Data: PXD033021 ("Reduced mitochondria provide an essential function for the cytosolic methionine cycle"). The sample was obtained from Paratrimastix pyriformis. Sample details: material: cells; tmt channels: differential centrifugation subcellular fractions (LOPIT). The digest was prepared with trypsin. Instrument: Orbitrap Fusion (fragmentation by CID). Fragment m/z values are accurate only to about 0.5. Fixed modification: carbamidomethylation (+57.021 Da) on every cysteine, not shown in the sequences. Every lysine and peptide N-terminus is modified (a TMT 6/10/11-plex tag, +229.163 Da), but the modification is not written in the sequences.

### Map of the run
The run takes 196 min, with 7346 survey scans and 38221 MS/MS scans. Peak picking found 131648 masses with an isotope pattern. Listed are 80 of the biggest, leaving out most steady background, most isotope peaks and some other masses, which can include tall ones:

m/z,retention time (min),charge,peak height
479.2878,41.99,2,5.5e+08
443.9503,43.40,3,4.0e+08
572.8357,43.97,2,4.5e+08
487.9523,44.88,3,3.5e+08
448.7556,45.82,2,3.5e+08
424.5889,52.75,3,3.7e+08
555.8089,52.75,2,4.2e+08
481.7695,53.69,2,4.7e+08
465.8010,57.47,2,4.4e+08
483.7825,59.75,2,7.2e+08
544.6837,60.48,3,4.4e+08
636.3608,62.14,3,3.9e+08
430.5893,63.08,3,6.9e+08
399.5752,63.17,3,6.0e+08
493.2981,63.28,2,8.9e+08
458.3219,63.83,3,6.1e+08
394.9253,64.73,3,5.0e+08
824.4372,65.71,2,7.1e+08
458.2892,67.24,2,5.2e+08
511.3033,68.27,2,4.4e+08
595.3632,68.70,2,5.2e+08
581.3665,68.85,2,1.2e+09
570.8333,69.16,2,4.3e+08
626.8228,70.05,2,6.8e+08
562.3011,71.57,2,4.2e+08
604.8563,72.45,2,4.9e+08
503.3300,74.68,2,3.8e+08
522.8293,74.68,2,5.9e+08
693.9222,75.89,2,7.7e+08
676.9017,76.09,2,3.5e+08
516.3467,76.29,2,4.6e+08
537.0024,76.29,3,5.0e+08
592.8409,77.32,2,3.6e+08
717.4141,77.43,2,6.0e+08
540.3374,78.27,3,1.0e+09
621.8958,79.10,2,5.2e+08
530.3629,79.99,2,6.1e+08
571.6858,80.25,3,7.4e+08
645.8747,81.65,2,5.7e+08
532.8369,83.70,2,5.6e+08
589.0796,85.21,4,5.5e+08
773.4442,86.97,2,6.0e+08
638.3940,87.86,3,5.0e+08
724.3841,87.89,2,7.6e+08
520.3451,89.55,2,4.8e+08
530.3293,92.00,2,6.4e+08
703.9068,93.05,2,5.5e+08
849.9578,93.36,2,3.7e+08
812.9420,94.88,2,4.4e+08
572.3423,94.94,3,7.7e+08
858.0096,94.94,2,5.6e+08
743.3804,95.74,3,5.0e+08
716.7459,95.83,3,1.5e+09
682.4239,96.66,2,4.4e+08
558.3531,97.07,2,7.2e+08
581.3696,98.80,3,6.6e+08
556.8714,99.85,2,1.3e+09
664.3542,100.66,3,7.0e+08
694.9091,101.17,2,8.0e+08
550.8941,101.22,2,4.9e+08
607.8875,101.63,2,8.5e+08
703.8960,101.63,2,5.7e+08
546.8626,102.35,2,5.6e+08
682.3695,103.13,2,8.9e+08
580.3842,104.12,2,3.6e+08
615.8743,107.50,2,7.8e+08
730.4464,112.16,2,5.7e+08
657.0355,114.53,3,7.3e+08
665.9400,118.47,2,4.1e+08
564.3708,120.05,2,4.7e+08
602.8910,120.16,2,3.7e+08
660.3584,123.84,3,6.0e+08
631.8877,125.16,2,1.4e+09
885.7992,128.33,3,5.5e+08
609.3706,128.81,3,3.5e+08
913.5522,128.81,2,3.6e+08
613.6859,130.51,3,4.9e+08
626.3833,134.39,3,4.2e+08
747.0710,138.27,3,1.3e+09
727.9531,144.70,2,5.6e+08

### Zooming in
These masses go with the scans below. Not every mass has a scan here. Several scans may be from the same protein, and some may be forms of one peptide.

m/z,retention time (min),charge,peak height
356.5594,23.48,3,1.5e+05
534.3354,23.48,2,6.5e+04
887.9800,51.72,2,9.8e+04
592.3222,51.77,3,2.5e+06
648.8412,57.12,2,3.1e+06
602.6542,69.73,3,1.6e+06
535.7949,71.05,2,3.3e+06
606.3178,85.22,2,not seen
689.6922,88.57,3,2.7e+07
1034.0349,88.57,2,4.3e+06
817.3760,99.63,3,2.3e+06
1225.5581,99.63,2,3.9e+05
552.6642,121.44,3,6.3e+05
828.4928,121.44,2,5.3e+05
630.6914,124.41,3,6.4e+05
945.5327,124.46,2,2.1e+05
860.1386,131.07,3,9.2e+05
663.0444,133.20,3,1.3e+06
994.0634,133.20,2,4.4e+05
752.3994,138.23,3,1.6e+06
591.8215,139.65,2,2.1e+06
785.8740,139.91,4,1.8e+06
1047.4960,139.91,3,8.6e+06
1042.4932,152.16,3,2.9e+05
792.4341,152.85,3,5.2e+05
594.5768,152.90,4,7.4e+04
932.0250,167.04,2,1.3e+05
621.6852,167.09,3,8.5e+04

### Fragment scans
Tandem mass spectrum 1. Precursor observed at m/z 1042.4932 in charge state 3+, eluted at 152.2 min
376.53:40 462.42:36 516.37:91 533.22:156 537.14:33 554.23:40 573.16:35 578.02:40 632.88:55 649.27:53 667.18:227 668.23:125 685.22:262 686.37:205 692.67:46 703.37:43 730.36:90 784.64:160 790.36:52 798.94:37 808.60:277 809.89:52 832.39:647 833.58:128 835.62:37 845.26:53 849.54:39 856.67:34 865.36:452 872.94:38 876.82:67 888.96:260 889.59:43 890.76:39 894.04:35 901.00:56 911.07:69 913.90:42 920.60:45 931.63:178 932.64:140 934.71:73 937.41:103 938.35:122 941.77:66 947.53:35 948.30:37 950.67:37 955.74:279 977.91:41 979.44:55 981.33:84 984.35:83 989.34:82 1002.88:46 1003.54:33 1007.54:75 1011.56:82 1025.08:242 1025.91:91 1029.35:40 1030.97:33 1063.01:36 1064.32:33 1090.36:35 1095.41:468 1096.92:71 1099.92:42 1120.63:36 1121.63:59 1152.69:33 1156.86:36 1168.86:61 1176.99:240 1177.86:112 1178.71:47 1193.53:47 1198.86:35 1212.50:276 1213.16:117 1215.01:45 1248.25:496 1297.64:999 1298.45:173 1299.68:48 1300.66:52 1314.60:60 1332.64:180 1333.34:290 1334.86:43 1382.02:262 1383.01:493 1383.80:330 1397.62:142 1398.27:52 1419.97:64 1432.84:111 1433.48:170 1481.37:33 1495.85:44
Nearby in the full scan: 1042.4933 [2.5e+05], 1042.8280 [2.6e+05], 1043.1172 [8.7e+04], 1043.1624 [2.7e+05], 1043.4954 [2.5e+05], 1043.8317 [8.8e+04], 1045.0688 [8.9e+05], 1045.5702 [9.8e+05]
What each peak is:
- 533.22: y5
- 703.37: y7
- 937.41: y9
- 1121.63: y11
- 938.35: b14++
- 1095.41: b17++
- 1176.99: b18++
- 1212.50: b19++
- 1332.64: b22++
- 1397.62: b23++
- 1432.84: b24++
- 685.22: y7-H2O
Best hit: YAQVVPEMTDHPDYEAIYAAVAEAN[+0.9840]Q - 0.55; YAQVVPEMTDHPDYEAIYAAVAEANQ[+0.9840] - 0.20; YAQ[+0.9840]VVPEMTDHPDYEAIYAAVAEANQ - 0.05
Positional isomers that this scan does not fully resolve.

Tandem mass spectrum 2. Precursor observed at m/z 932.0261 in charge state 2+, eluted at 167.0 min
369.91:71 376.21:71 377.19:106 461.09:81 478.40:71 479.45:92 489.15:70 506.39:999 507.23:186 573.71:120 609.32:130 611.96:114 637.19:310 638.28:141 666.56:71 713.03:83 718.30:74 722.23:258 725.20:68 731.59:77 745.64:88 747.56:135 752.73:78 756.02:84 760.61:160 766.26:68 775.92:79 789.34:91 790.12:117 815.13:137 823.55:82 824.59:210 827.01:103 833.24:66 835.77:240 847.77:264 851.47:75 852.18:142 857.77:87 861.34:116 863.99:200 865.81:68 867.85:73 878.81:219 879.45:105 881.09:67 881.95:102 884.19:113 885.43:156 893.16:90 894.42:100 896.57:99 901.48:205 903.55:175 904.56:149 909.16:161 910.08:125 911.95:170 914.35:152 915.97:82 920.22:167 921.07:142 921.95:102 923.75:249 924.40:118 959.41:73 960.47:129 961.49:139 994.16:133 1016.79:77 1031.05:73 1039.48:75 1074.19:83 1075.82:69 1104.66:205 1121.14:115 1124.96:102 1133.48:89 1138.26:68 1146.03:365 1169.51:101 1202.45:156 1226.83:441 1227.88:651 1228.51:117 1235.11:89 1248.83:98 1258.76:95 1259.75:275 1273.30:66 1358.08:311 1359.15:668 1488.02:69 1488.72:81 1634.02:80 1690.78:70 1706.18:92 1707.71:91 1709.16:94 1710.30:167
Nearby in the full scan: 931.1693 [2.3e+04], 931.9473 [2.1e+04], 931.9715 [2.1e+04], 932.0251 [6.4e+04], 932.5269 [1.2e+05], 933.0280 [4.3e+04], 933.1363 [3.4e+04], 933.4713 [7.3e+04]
What each peak is:
- 718.30: y6
- 903.55: y8
- 1016.79: y9
- 1226.83: y11
- 377.19: b1
- 637.19: b3
- 847.77: b5
- 960.47: b6
- 1258.76: b9
- 478.40: a2
- 609.32: a3
- 506.39: y4 or b2
- 1358.08: y12 or b10
- 638.28: b3 iso1
Best hit: FEMPLLNALVPAYR - 0.99

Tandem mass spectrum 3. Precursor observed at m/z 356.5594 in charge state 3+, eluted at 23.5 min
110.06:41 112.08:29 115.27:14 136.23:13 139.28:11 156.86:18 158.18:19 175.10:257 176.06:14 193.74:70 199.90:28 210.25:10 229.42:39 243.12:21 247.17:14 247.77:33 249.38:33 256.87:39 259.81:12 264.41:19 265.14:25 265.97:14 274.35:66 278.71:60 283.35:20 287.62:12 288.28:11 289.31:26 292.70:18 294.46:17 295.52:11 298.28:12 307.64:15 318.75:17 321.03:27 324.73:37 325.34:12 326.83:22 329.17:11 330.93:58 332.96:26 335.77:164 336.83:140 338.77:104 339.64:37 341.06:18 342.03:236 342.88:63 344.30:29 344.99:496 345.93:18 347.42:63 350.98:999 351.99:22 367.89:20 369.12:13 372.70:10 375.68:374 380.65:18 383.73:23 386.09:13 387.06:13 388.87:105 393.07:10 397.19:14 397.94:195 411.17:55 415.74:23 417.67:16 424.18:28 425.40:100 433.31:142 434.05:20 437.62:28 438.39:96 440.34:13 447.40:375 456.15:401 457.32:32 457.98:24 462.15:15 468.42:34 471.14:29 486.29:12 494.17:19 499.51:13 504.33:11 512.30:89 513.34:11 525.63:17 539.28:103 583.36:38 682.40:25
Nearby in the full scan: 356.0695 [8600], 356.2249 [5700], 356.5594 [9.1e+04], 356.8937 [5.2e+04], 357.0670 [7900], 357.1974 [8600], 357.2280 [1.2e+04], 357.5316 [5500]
What each peak is:
- 175.10: y1
- 274.35: y2
- 512.30: y4
- 256.87: y4++
- 583.36: y5
- 682.40: y6
- 342.03: y6++
- 347.42: b4++
- 397.94: b5++
- 447.40: b6++
- 468.42: b2-NH3
- 539.28: b3-NH3
- 388.87: b5-H2O++
- 438.39: b6-H2O++
- 350.98: p-H2O+++
- 110.06: H immonium
- 513.34: y4 iso1
Best hit: RVAHTVR - 0.99

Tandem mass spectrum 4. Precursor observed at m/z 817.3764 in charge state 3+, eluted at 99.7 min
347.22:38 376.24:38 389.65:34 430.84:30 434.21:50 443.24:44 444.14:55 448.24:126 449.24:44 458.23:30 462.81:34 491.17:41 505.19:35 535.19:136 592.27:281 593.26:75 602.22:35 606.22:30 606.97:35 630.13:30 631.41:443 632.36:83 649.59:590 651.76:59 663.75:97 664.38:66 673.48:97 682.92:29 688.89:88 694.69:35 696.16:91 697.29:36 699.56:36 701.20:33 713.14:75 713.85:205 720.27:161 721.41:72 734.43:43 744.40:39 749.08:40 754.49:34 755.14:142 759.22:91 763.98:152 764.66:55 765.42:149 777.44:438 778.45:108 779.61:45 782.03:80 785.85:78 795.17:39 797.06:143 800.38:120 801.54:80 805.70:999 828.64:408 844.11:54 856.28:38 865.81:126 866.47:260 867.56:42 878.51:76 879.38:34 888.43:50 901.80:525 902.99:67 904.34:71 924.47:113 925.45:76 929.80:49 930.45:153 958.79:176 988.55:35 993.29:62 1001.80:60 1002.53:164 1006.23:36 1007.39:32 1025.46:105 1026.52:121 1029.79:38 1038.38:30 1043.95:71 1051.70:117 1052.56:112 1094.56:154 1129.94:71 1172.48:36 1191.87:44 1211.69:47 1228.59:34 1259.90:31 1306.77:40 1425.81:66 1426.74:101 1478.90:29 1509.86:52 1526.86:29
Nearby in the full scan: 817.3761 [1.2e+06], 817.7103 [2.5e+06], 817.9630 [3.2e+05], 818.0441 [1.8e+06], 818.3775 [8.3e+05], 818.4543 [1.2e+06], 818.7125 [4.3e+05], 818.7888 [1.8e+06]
What each peak is:
- 347.22: y3
- 448.24: y4
- 535.19: y5
- 592.27: y6
- 649.59: y7
- 720.27: y8
- 777.44: y9
- 924.47: y10
- 462.81: y10++
- 1025.46: y11
- 782.03: y15++
- 631.41: b3
- 888.43: b5
- 1051.70: b6
- 1211.69: b7
- 663.75: b8++
- 1425.81: b9
- 1526.86: b10
- 763.98: b10++
- 865.81: b12++
- 901.80: b13++
- 958.79: b15++
- 755.14: b10-H2O++
- 828.64: b11-H2O++
- 443.24: a2
- 449.24: y4 iso1
- 593.26: y6 iso1
- 632.36: b3 iso1
- 721.41: y8 iso1
- 778.45: y9 iso1
- 925.45: y10 iso1
Best hit: QLCPCYCDVTFGAGGSTTAR - 0.99

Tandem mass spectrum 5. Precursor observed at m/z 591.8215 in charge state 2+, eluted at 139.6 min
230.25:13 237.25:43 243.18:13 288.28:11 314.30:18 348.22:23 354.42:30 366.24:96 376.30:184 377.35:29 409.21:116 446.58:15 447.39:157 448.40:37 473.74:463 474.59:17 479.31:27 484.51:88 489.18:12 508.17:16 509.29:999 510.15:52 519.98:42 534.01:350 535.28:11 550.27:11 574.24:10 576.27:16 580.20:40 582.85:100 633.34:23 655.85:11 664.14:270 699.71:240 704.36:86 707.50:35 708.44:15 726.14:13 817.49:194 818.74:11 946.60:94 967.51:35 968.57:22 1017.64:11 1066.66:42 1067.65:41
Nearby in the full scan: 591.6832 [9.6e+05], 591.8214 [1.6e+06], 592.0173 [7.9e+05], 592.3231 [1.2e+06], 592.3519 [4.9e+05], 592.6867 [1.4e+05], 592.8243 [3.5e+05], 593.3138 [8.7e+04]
What each peak is:
- 237.25: y2
- 366.24: y3
- 479.31: y4
- 633.34: b4
- 704.36: b5
- 817.49: b6
- 946.60: b7
- 1017.64: b8
- 348.22: y3-H2O
- 582.85: p-H2O++
Best hit: FNAAAIEAF - 0.99

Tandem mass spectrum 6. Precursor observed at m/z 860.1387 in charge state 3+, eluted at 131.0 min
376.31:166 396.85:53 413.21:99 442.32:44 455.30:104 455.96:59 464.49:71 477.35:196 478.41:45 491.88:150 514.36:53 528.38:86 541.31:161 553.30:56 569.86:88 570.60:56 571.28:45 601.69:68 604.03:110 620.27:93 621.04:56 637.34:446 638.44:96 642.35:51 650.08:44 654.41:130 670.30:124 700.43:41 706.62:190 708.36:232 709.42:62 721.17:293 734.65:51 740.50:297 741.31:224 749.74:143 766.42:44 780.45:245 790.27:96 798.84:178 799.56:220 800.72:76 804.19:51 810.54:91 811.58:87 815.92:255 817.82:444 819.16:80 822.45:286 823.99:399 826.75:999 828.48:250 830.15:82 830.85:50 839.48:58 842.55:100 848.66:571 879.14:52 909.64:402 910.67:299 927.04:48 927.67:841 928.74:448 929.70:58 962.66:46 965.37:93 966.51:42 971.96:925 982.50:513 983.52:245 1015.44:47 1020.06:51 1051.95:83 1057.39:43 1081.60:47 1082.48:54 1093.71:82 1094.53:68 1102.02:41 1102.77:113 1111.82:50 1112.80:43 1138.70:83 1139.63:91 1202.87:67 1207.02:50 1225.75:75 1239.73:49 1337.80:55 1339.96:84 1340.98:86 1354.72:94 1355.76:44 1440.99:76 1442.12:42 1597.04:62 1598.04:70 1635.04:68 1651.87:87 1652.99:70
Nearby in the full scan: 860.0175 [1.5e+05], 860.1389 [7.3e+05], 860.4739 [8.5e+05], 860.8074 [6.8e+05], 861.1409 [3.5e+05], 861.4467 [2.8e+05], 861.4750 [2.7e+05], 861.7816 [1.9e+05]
What each peak is:
- 376.31: y1
- 477.35: y2
- 637.34: y3
- 708.36: y4
- 822.45: y5
- 982.50: y6
- 491.88: y6++
- 1081.60: y7
- 1138.70: y8
- 569.86: y8++
- 1239.73: y9
- 1354.72: y10
- 1651.87: y13
- 826.75: y13++
- 442.32: b2
- 654.41: b4
- 828.48: b6
- 927.67: b7
- 1111.82: b9
- 1339.96: b11
- 670.30: b11++
- 1440.99: b12
- 721.17: b12++
- 749.74: b13++
- 1597.04: b14
- 798.84: b14++
- 879.14: b15++
- 971.96: b17++
- 1051.95: b18++
- 1102.02: b19++
- 965.37: y6-NH3
- 810.54: b6-H2O
- 909.64: b7-H2O
- 1093.71: b9-H2O
- 604.03: b10-H2O++
- 740.50: b13-H2O++
- 927.04: b16-H2O++
- 541.31: b3 or y7++
- 620.27: y9++ or y3-NH3
- 478.41: y2 iso1
- 638.44: y3 iso1
- 709.42: y4 iso1
- 910.67: b7-H2O iso1
- 928.74: b7 iso1
- 966.51: y6-NH3 iso1
- 983.52: y6 iso1
- 1094.53: b9-H2O iso1
- 1112.80: b9 iso1
- 1340.98: b11 iso1
- 1355.76: y10 iso1
- 1442.12: b12 iso1
- 1598.04: b14 iso1
- 1652.99: y13 iso1
Best hit: VLVISSVPSLDTGVCNACTK - 0.99

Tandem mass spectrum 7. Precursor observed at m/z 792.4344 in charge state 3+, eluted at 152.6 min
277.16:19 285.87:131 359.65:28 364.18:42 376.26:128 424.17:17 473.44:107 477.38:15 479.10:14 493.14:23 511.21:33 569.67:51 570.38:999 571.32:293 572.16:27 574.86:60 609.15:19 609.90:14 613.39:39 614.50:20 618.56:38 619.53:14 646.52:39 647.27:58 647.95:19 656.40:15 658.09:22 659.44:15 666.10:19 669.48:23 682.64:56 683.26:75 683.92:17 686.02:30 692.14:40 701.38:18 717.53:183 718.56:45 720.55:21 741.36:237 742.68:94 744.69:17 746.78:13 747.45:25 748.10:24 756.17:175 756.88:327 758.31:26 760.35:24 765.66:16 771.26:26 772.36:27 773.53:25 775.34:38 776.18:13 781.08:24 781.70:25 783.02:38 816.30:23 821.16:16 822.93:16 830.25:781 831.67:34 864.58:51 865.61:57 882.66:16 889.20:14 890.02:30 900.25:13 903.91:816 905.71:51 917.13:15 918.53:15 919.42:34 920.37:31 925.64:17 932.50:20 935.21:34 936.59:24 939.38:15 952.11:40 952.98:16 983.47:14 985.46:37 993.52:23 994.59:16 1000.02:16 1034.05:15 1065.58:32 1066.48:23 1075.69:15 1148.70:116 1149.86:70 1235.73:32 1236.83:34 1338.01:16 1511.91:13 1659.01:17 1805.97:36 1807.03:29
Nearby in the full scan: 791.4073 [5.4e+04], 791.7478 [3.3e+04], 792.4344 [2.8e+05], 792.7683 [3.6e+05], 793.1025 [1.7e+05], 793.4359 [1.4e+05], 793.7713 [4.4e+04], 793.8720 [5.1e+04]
What each peak is:
- 376.26: y1
- 473.44: y2
- 570.38: y3
- 285.87: y3++
- 717.53: y4
- 864.58: y5
- 993.52: y6
- 613.39: b4
- 741.36: b5
- 985.46: b7
- 1148.70: b8
- 574.86: b8++
- 1235.73: b9
- 618.56: b9++
- 692.14: b10++
- 756.88: b11++
- 830.25: b12++
- 1805.97: b13
- 903.91: b13++
- 952.11: b14++
- 747.45: b11-H2O++
- 571.32: y3 iso1
- 718.56: y4 iso1
- 994.59: y6 iso1
- 1149.86: b8 iso1
- 1807.03: b13 iso1
Best hit: LAAQQPFYSFEFFPPK - 0.99

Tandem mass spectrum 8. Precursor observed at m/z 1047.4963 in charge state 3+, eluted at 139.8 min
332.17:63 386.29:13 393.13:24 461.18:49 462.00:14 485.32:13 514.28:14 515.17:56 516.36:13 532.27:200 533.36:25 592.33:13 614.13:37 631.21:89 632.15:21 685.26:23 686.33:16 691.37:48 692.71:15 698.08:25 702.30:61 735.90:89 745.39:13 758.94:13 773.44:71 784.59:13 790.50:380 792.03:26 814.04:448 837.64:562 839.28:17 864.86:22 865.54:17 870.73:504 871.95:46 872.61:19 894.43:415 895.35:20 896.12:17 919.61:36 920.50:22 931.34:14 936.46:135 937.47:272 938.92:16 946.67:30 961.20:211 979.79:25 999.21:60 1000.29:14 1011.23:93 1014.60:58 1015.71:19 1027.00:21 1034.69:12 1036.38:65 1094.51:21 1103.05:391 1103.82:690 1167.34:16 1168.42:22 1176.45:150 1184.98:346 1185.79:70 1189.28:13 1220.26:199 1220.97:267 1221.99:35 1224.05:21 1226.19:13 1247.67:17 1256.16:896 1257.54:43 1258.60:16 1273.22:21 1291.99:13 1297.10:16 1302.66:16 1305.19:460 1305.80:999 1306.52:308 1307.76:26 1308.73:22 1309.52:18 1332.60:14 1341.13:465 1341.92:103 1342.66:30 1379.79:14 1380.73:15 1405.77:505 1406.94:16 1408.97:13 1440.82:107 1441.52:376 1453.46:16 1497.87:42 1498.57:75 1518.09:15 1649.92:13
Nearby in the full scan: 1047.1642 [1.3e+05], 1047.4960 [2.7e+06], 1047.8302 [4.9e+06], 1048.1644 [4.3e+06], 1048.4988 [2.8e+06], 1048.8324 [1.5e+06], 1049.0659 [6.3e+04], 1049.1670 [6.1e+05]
What each peak is:
- 332.17: y3
- 461.18: y4
- 532.27: y5
- 631.21: y6
- 702.30: y7
- 936.46: y9
- 1176.45: y21++
- 393.13: b1
- 691.37: b4
- 790.50: b5
- 864.86: b13++
- 946.67: b14++
- 1011.23: b15++
- 1103.05: b17++
- 1184.98: b18++
- 1220.26: b19++
- 1305.19: b21++
- 1341.13: b22++
- 1440.82: b24++
- 1497.87: b25++
- 515.17: y5-NH3
- 685.26: y7-NH3
- 937.47: b14-H2O++
- 462.00: y4 iso1
- 516.36: y5-NH3 iso1
- 533.36: y5 iso1
- 632.15: y6 iso1
Best hit: YAQVVPEM[+15.9949]TDHPDYEAIYAAVAEANQ - 0.99

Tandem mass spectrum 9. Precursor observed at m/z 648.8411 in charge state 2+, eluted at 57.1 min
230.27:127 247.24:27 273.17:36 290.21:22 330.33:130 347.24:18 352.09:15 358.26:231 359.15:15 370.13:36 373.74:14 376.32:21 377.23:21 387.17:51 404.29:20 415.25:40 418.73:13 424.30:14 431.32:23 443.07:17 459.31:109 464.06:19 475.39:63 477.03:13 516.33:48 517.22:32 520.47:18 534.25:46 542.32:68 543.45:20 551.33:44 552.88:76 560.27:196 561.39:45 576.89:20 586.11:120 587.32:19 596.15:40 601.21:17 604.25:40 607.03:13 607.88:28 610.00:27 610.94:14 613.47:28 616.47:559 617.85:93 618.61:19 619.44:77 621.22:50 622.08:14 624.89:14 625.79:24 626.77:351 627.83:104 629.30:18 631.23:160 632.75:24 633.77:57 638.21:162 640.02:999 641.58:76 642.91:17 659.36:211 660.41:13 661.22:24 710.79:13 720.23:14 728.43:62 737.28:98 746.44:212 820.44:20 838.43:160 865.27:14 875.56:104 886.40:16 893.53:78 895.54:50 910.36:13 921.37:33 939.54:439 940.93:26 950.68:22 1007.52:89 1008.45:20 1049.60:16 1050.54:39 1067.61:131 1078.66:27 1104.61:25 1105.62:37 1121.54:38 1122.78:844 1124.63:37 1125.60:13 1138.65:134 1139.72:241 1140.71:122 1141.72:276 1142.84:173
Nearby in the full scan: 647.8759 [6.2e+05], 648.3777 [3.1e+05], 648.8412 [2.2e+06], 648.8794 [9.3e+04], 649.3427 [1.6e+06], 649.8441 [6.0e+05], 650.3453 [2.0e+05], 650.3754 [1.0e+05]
What each peak is:
- 290.21: y2
- 551.33: y4
- 638.21: y5
- 737.28: y6
- 838.43: y7
- 939.54: y8
- 358.26: b1
- 459.31: b2
- 560.27: b3
- 659.36: b4
- 746.44: b5
- 893.53: b6
- 1007.52: b7
- 1122.78: b8
- 273.17: y2-NH3
- 387.17: y3-NH3
- 534.25: y4-NH3
- 621.22: y5-NH3
- 820.44: y7-H2O
- 921.37: y8-H2O
- 542.32: b3-H2O
- 728.43: b5-H2O
- 875.56: b6-H2O
- 1104.61: b8-H2O
- 1105.62: b8-NH3
- 330.33: a1
- 431.32: a2
- 640.02: p-H2O++
- 359.15: b1 iso1
- 561.39: b3 iso1
- 622.08: y5-NH3 iso1
- 660.41: b4 iso1
- 1008.45: b7 iso1
Best hit: QTTVSFNDR - 0.99

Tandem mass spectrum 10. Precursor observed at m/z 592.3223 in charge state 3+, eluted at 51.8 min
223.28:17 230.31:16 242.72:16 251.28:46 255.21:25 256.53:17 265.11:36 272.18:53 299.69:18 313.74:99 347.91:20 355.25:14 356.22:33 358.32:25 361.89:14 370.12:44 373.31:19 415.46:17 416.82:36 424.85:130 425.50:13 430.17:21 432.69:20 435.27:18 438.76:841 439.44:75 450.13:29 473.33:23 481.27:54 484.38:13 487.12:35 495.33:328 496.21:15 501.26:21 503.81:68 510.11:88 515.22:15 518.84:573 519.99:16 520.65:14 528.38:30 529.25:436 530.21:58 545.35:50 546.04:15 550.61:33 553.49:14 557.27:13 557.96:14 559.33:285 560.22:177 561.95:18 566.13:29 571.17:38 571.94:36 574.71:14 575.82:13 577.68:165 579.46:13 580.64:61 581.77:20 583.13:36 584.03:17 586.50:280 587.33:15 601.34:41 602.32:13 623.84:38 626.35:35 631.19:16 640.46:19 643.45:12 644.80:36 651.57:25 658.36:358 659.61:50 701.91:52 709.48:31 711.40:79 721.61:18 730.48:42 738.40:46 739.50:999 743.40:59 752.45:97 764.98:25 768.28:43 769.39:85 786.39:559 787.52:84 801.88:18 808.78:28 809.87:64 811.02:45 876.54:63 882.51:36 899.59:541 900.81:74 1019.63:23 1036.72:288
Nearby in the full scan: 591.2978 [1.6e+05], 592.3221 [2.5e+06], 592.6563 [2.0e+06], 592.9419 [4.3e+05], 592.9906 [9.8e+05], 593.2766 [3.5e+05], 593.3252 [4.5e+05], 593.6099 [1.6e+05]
What each peak is:
- 272.18: y2
- 601.34: y5
- 658.36: y6
- 786.39: y7
- 899.59: y8
- 1036.72: y9
- 518.84: y9++
- 623.84: y11++
- 709.48: y13++
- 358.32: b1
- 529.25: b3
- 626.35: b4
- 313.74: b4++
- 739.50: b5
- 876.54: b6
- 438.76: b6++
- 495.33: b7++
- 559.33: b8++
- 701.91: b11++
- 752.45: b12++
- 255.21: y2-NH3
- 356.22: y3-NH3
- 769.39: y7-NH3
- 510.11: y9-H2O++ or y9-NH3++
- 586.50: p-H2O+++
- 530.21: b3 iso1
- 602.32: y5 iso1
- 787.52: y7 iso1
Best hit: QGNPLHLQGNNTPR - 0.99

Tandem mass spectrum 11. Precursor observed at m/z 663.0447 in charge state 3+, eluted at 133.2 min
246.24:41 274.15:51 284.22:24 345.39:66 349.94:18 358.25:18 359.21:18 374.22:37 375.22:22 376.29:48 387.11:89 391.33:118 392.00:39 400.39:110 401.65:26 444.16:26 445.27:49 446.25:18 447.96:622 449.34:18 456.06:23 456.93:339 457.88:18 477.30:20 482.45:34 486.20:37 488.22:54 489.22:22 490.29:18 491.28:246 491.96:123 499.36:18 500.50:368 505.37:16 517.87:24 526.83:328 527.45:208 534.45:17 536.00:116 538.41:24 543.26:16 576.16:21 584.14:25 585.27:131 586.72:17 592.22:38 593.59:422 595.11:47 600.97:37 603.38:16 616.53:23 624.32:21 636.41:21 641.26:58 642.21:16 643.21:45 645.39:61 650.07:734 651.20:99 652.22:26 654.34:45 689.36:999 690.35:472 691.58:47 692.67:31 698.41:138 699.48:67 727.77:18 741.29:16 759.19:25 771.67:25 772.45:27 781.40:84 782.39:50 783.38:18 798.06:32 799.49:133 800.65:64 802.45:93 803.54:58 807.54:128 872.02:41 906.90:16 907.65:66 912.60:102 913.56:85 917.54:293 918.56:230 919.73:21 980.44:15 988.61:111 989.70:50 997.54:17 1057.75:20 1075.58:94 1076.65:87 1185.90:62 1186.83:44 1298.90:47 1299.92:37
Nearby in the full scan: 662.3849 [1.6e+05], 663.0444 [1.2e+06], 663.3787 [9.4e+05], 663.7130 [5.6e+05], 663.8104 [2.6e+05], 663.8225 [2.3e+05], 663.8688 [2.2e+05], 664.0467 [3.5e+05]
What each peak is:
- 246.24: y2
- 374.22: y3
- 445.27: y4
- 689.36: y6
- 802.45: y7
- 917.54: y8
- 988.61: y9
- 1075.58: y10
- 538.41: y10++
- 645.39: y12++
- 358.25: b2
- 585.27: b4
- 799.49: b6
- 400.39: b6++
- 912.60: b7
- 456.93: b7++
- 500.50: b8++
- 536.00: b9++
- 593.59: b10++
- 1298.90: b11
- 650.07: b11++
- 807.54: b14++
- 781.40: b6-H2O
- 491.28: b8-H2O++
- 526.83: b9-H2O++
- 698.41: b5 or b12++
- 446.25: y4 iso1
- 690.35: y6 iso1
- 782.39: b6-H2O iso1
- 800.65: b6 iso1
- 803.54: y7 iso1
- 989.70: y9 iso1
- 1299.92: b11 iso1
Best hit: GAQVLTISADLPFAQAR - 0.99

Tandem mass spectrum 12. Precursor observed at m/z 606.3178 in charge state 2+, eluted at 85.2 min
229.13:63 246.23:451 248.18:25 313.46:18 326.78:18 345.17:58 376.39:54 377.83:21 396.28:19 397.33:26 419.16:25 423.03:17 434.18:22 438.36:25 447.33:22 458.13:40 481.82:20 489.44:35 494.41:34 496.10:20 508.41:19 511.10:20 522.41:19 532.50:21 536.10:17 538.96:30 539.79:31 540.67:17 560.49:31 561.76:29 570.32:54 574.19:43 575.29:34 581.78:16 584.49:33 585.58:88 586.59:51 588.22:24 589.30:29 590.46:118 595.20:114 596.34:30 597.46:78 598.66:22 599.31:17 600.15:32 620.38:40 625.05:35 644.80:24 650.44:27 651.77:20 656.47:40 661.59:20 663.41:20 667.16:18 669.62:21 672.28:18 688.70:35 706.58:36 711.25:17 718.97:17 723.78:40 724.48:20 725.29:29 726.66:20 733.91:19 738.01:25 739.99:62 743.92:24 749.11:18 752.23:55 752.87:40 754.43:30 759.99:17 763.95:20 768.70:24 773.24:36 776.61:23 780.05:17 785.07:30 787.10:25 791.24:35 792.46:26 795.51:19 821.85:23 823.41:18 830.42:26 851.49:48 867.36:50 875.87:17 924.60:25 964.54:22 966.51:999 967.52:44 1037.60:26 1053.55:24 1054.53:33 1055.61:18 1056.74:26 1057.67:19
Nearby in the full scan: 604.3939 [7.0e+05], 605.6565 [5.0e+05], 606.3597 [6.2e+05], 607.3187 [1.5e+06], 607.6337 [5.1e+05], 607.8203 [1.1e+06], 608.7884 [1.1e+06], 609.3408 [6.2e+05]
What each peak is:
- 246.23: y2
- 754.43: y6
- 867.36: y7
- 345.17: b1
- 458.13: b2
- 851.49: b5
- 966.51: b6
- 1037.60: b7
- 229.13: y2-NH3
- 967.52: b6 iso1
Best hit: DLYMVDAR - 0.60

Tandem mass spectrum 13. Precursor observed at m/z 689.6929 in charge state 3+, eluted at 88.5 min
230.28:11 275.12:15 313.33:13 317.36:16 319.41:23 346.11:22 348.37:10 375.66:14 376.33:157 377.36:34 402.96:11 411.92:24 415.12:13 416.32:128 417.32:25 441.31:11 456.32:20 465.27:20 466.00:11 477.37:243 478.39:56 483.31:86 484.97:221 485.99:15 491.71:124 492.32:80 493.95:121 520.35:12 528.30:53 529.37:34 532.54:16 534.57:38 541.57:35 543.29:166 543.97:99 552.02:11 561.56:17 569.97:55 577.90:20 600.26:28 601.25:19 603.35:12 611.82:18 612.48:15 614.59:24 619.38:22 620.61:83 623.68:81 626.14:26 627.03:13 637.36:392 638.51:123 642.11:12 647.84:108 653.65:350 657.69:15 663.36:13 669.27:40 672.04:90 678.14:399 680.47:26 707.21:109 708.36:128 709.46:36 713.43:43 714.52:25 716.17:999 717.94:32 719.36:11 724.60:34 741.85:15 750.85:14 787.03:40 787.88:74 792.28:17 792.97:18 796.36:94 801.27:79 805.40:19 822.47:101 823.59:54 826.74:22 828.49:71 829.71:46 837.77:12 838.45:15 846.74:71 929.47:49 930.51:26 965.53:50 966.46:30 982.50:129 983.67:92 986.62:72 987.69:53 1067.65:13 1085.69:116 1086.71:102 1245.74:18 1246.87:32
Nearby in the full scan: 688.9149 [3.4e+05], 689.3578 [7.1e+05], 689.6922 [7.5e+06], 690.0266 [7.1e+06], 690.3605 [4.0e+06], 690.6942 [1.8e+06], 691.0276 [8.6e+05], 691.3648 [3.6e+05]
Against scan 6, the neutral mass is about 511.34 Da lighter. The peaks in common include that scan's y1, y2, y3, y4, y5, y6, y6++ and y8++. Moved by the same mass, divided by the ion's charge: that scan's b7 to 416.32 (b2 here), b9 to 600.26 (b4 here), b11 to 828.49 (b6 here), b12 to 929.47 (b7 here), b13++ to 493.95 (b8++ here).
What each peak is:
- 376.33: y1
- 477.37: y2
- 637.36: y3
- 319.41: y3++
- 708.36: y4
- 822.47: y5
- 411.92: y5++
- 982.50: y6
- 491.71: y6++
- 569.97: y8++
- 620.61: y9++
- 678.14: y10++
- 416.32: b2
- 600.26: b4
- 713.43: b5
- 828.49: b6
- 929.47: b7
- 986.62: b8
- 493.95: b8++
- 1085.69: b9
- 543.29: b9++
- 623.68: b10++
- 680.47: b11++
- 716.17: b12++
- 796.36: b13++
- 619.38: y3-H2O
- 965.53: y6-NH3
- 456.32: b7-H2O++
- 484.97: b8-H2O++
- 787.03: b13-H2O++
- 377.36: y1 iso1
- 417.32: b2 iso1
- 478.39: y2 iso1
- 638.51: y3 iso1
- 709.46: y4 iso1
- 714.52: b5 iso1
- 823.59: y5 iso1
- 930.51: b7 iso1
- 966.46: y6-NH3 iso1
- 983.67: y6 iso1
- 987.69: b8 iso1
Best hit: SVPSLDTGVCNACTK - 0.99

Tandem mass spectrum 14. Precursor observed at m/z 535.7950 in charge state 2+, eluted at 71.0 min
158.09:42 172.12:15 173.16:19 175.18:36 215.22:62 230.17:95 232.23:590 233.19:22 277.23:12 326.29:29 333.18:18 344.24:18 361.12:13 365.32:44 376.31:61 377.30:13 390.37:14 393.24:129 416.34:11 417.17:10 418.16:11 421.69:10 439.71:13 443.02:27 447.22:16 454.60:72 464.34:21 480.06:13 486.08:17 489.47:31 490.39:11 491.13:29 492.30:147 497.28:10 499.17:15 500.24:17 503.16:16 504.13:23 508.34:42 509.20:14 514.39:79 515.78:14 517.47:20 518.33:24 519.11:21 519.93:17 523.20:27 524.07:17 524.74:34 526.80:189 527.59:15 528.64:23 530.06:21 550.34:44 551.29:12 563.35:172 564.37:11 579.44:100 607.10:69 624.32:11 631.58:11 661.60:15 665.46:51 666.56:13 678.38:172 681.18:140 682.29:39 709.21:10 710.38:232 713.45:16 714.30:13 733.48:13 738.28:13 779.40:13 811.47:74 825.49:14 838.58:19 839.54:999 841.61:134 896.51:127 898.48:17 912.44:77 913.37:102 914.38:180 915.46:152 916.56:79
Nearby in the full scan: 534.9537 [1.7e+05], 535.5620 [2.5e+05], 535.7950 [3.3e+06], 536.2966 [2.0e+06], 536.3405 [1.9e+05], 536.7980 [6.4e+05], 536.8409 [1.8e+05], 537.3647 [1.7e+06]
What each peak is:
- 175.18: y1
- 232.23: y2
- 508.34: y4
- 579.44: y5
- 678.38: y6
- 393.24: b1
- 492.30: b2
- 563.35: b3
- 710.38: b4
- 839.54: b5
- 896.51: b6
- 158.09: y1-NH3
- 215.22: y2-NH3
- 365.32: a1
- 464.34: a2
- 811.47: a5
- 526.80: p-H2O++
- 509.20: y4 iso1
- 564.37: b3 iso1
Best hit: YVAFEGR - 0.99

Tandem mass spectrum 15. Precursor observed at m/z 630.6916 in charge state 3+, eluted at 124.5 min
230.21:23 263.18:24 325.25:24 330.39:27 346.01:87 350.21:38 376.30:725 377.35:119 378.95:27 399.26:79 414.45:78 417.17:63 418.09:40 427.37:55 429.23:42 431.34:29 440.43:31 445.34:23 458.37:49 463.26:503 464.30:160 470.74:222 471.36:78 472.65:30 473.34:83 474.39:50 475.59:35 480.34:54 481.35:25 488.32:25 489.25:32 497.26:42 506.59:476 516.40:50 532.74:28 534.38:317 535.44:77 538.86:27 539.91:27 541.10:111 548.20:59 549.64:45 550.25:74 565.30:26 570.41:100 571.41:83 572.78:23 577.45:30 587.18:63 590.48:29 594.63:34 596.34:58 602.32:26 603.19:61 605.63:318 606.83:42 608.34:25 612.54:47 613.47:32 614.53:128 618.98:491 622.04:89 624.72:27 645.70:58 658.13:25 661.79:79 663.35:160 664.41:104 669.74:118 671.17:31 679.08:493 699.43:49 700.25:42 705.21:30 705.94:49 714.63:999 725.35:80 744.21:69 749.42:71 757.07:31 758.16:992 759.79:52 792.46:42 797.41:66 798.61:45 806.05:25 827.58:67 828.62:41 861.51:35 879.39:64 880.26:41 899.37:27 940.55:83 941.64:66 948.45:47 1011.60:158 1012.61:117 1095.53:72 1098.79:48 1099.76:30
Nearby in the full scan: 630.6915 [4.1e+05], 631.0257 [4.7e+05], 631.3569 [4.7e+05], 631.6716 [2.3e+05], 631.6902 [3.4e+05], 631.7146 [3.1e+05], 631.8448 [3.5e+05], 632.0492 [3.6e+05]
What each peak is:
- 376.30: y1
- 463.26: y2
- 534.38: y3
- 663.35: y4
- 792.46: y5
- 879.39: y6
- 596.34: y9++
- 458.37: b2
- 699.43: b4
- 940.55: b6
- 470.74: b6++
- 1011.60: b7
- 506.59: b7++
- 614.53: b9++
- 679.08: b10++
- 714.63: b11++
- 758.16: b12++
- 445.34: y2-H2O
- 541.10: b8-H2O++
- 605.63: b9-H2O++
- 377.35: y1 iso1
- 464.30: y2 iso1
- 535.44: y3 iso1
- 880.26: y6 iso1
- 1012.61: b7 iso1
Best hit: DLLQQLASEEASK - 0.99

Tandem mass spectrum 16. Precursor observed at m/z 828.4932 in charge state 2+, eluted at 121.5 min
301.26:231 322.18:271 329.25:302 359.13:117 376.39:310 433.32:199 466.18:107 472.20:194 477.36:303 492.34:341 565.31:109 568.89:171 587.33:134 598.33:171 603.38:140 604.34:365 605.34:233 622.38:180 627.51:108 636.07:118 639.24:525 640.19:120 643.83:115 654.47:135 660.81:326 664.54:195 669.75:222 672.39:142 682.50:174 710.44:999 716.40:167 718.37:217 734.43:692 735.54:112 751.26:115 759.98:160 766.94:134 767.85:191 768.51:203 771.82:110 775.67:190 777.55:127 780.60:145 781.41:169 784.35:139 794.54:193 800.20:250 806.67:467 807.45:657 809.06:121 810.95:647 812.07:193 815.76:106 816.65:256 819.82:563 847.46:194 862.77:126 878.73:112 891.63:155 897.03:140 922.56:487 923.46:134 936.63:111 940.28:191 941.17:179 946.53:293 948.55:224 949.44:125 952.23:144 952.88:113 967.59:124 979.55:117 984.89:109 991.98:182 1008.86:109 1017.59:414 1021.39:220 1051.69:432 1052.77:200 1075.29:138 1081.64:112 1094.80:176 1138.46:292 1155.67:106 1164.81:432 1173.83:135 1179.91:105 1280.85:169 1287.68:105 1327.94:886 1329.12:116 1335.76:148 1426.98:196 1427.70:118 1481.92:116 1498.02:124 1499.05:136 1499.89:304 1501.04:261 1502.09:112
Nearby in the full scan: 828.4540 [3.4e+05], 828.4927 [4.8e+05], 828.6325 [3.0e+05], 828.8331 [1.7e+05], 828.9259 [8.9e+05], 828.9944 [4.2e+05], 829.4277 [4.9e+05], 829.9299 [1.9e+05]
What each peak is:
- 376.39: y1
- 477.36: y2
- 734.43: y4
- 946.53: y6
- 1017.59: y7
- 1164.81: y8
- 1327.94: y9
- 664.54: y9++
- 329.25: b1
- 492.34: b2
- 639.24: b3
- 710.44: b4
- 922.56: b6
- 1051.69: b7
- 1280.85: b9
- 716.40: y4-H2O
- 301.26: a1
- 682.50: a4
- 819.82: p-H2O++
- 640.19: b3 iso1
- 735.54: y4 iso1
- 923.46: b6 iso1
- 1052.77: b7 iso1
- 1329.12: y9 iso1
Best hit: VYFALVEQTK - 0.98

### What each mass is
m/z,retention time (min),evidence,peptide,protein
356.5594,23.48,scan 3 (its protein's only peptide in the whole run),RVAHTVR,Ubiquitin-conjugating enzyme E2 7 (A0ABQ8URL3) (rests on one peptide)
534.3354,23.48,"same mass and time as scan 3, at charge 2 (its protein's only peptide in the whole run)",RVAHTVR,Ubiquitin-conjugating enzyme E2 7 (A0ABQ8URL3) (rests on one peptide)
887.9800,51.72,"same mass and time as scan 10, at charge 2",QGNPLHLQGNNTPR,Thiol peroxidase (A0ABQ8UNY7)
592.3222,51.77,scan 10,QGNPLHLQGNNTPR,Thiol peroxidase (A0ABQ8UNY7)
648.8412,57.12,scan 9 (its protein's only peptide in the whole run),QTTVSFNDR,Intraflagellar transport protein (A0ABQ8URT2) (rests on one peptide)
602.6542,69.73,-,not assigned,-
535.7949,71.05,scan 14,YVAFEGR,Uncharacterized protein (A0ABQ8U8W0)
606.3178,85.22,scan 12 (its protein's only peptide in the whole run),DLYMVDAR (uncertain),"Carbohydrate-binding family 6 protein (A0ABQ8UME9), if the peptide is right (rests on one peptide)"
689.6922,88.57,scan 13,SVPSLDTGVCNACTK,Thiol peroxidase (A0ABQ8UNY7)
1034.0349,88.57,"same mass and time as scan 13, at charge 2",SVPSLDTGVCNACTK,Thiol peroxidase (A0ABQ8UNY7)
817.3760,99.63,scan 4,QLCPCYCDVTFGAGGSTTAR,Methylenetetrahydrofolate reductase 1 (A0ABQ8UQQ9)
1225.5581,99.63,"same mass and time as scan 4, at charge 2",QLCPCYCDVTFGAGGSTTAR,Methylenetetrahydrofolate reductase 1 (A0ABQ8UQQ9)
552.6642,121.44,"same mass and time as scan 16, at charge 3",VYFALVEQTK,Uncharacterized protein (A0ABQ8U8W0)
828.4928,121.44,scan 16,VYFALVEQTK,Uncharacterized protein (A0ABQ8U8W0)
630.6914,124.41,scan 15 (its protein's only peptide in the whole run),DLLQQLASEEASK,Transmembrane protein 67 (A0ABQ8U9T5) (rests on one peptide)
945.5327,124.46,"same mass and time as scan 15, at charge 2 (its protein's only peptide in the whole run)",DLLQQLASEEASK,Transmembrane protein 67 (A0ABQ8U9T5) (rests on one peptide)
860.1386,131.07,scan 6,VLVISSVPSLDTGVCNACTK,Thiol peroxidase (A0ABQ8UNY7)
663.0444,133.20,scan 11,GAQVLTISADLPFAQAR,Thiol peroxidase (A0ABQ8UNY7)
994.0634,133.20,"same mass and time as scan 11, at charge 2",GAQVLTISADLPFAQAR,Thiol peroxidase (A0ABQ8UNY7)
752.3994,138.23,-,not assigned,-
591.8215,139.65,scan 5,FNAAAIEAF,Methylenetetrahydrofolate reductase 1 (A0ABQ8UQQ9)
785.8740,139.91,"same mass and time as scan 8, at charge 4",YAQVVPEM[+15.9949]TDHPDYEAIYAAVAEANQ,Thiol peroxidase (A0ABQ8UNY7)
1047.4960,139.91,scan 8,YAQVVPEM[+15.9949]TDHPDYEAIYAAVAEANQ,Thiol peroxidase (A0ABQ8UNY7)
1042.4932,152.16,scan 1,YAQVVPEMTDHPDYEAIYAAVAEAN[+0.9840]Q (uncertain),"Thiol peroxidase (A0ABQ8UNY7), if the peptide is right"
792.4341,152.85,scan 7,LAAQQPFYSFEFFPPK,Methylenetetrahydrofolate reductase 1 (A0ABQ8UQQ9)
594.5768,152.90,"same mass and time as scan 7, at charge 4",LAAQQPFYSFEFFPPK,Methylenetetrahydrofolate reductase 1 (A0ABQ8UQQ9)
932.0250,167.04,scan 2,FEMPLLNALVPAYR,Methylenetetrahydrofolate reductase 1 (A0ABQ8UQQ9)
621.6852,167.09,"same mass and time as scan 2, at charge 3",FEMPLLNALVPAYR,Methylenetetrahydrofolate reductase 1 (A0ABQ8UQQ9)

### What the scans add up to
- Scans 2, 4, 5 and 7: 4 peptides of Methylenetetrahydrofolate reductase 1 (PAPYR_5097, A0ABQ8UQQ9). These scans cover residues 12-27, 44-63, 322-335 and 505-513 of its 566 residues.
- Scans 6, 8, 10, 11 and 13: 5 peptides of Thiol peroxidase (PAPYR_3549, A0ABQ8UNY7). These scans cover residues 9-22, 51-70, 78-94 and 146-171 of its 171 residues. Scan 1 may belong here too.
- Scans 14 and 16: 2 peptides of Uncharacterized protein (PAPYR_9237, A0ABQ8U8W0). These scans cover residues 67-73 and 95-104 of its 343 residues.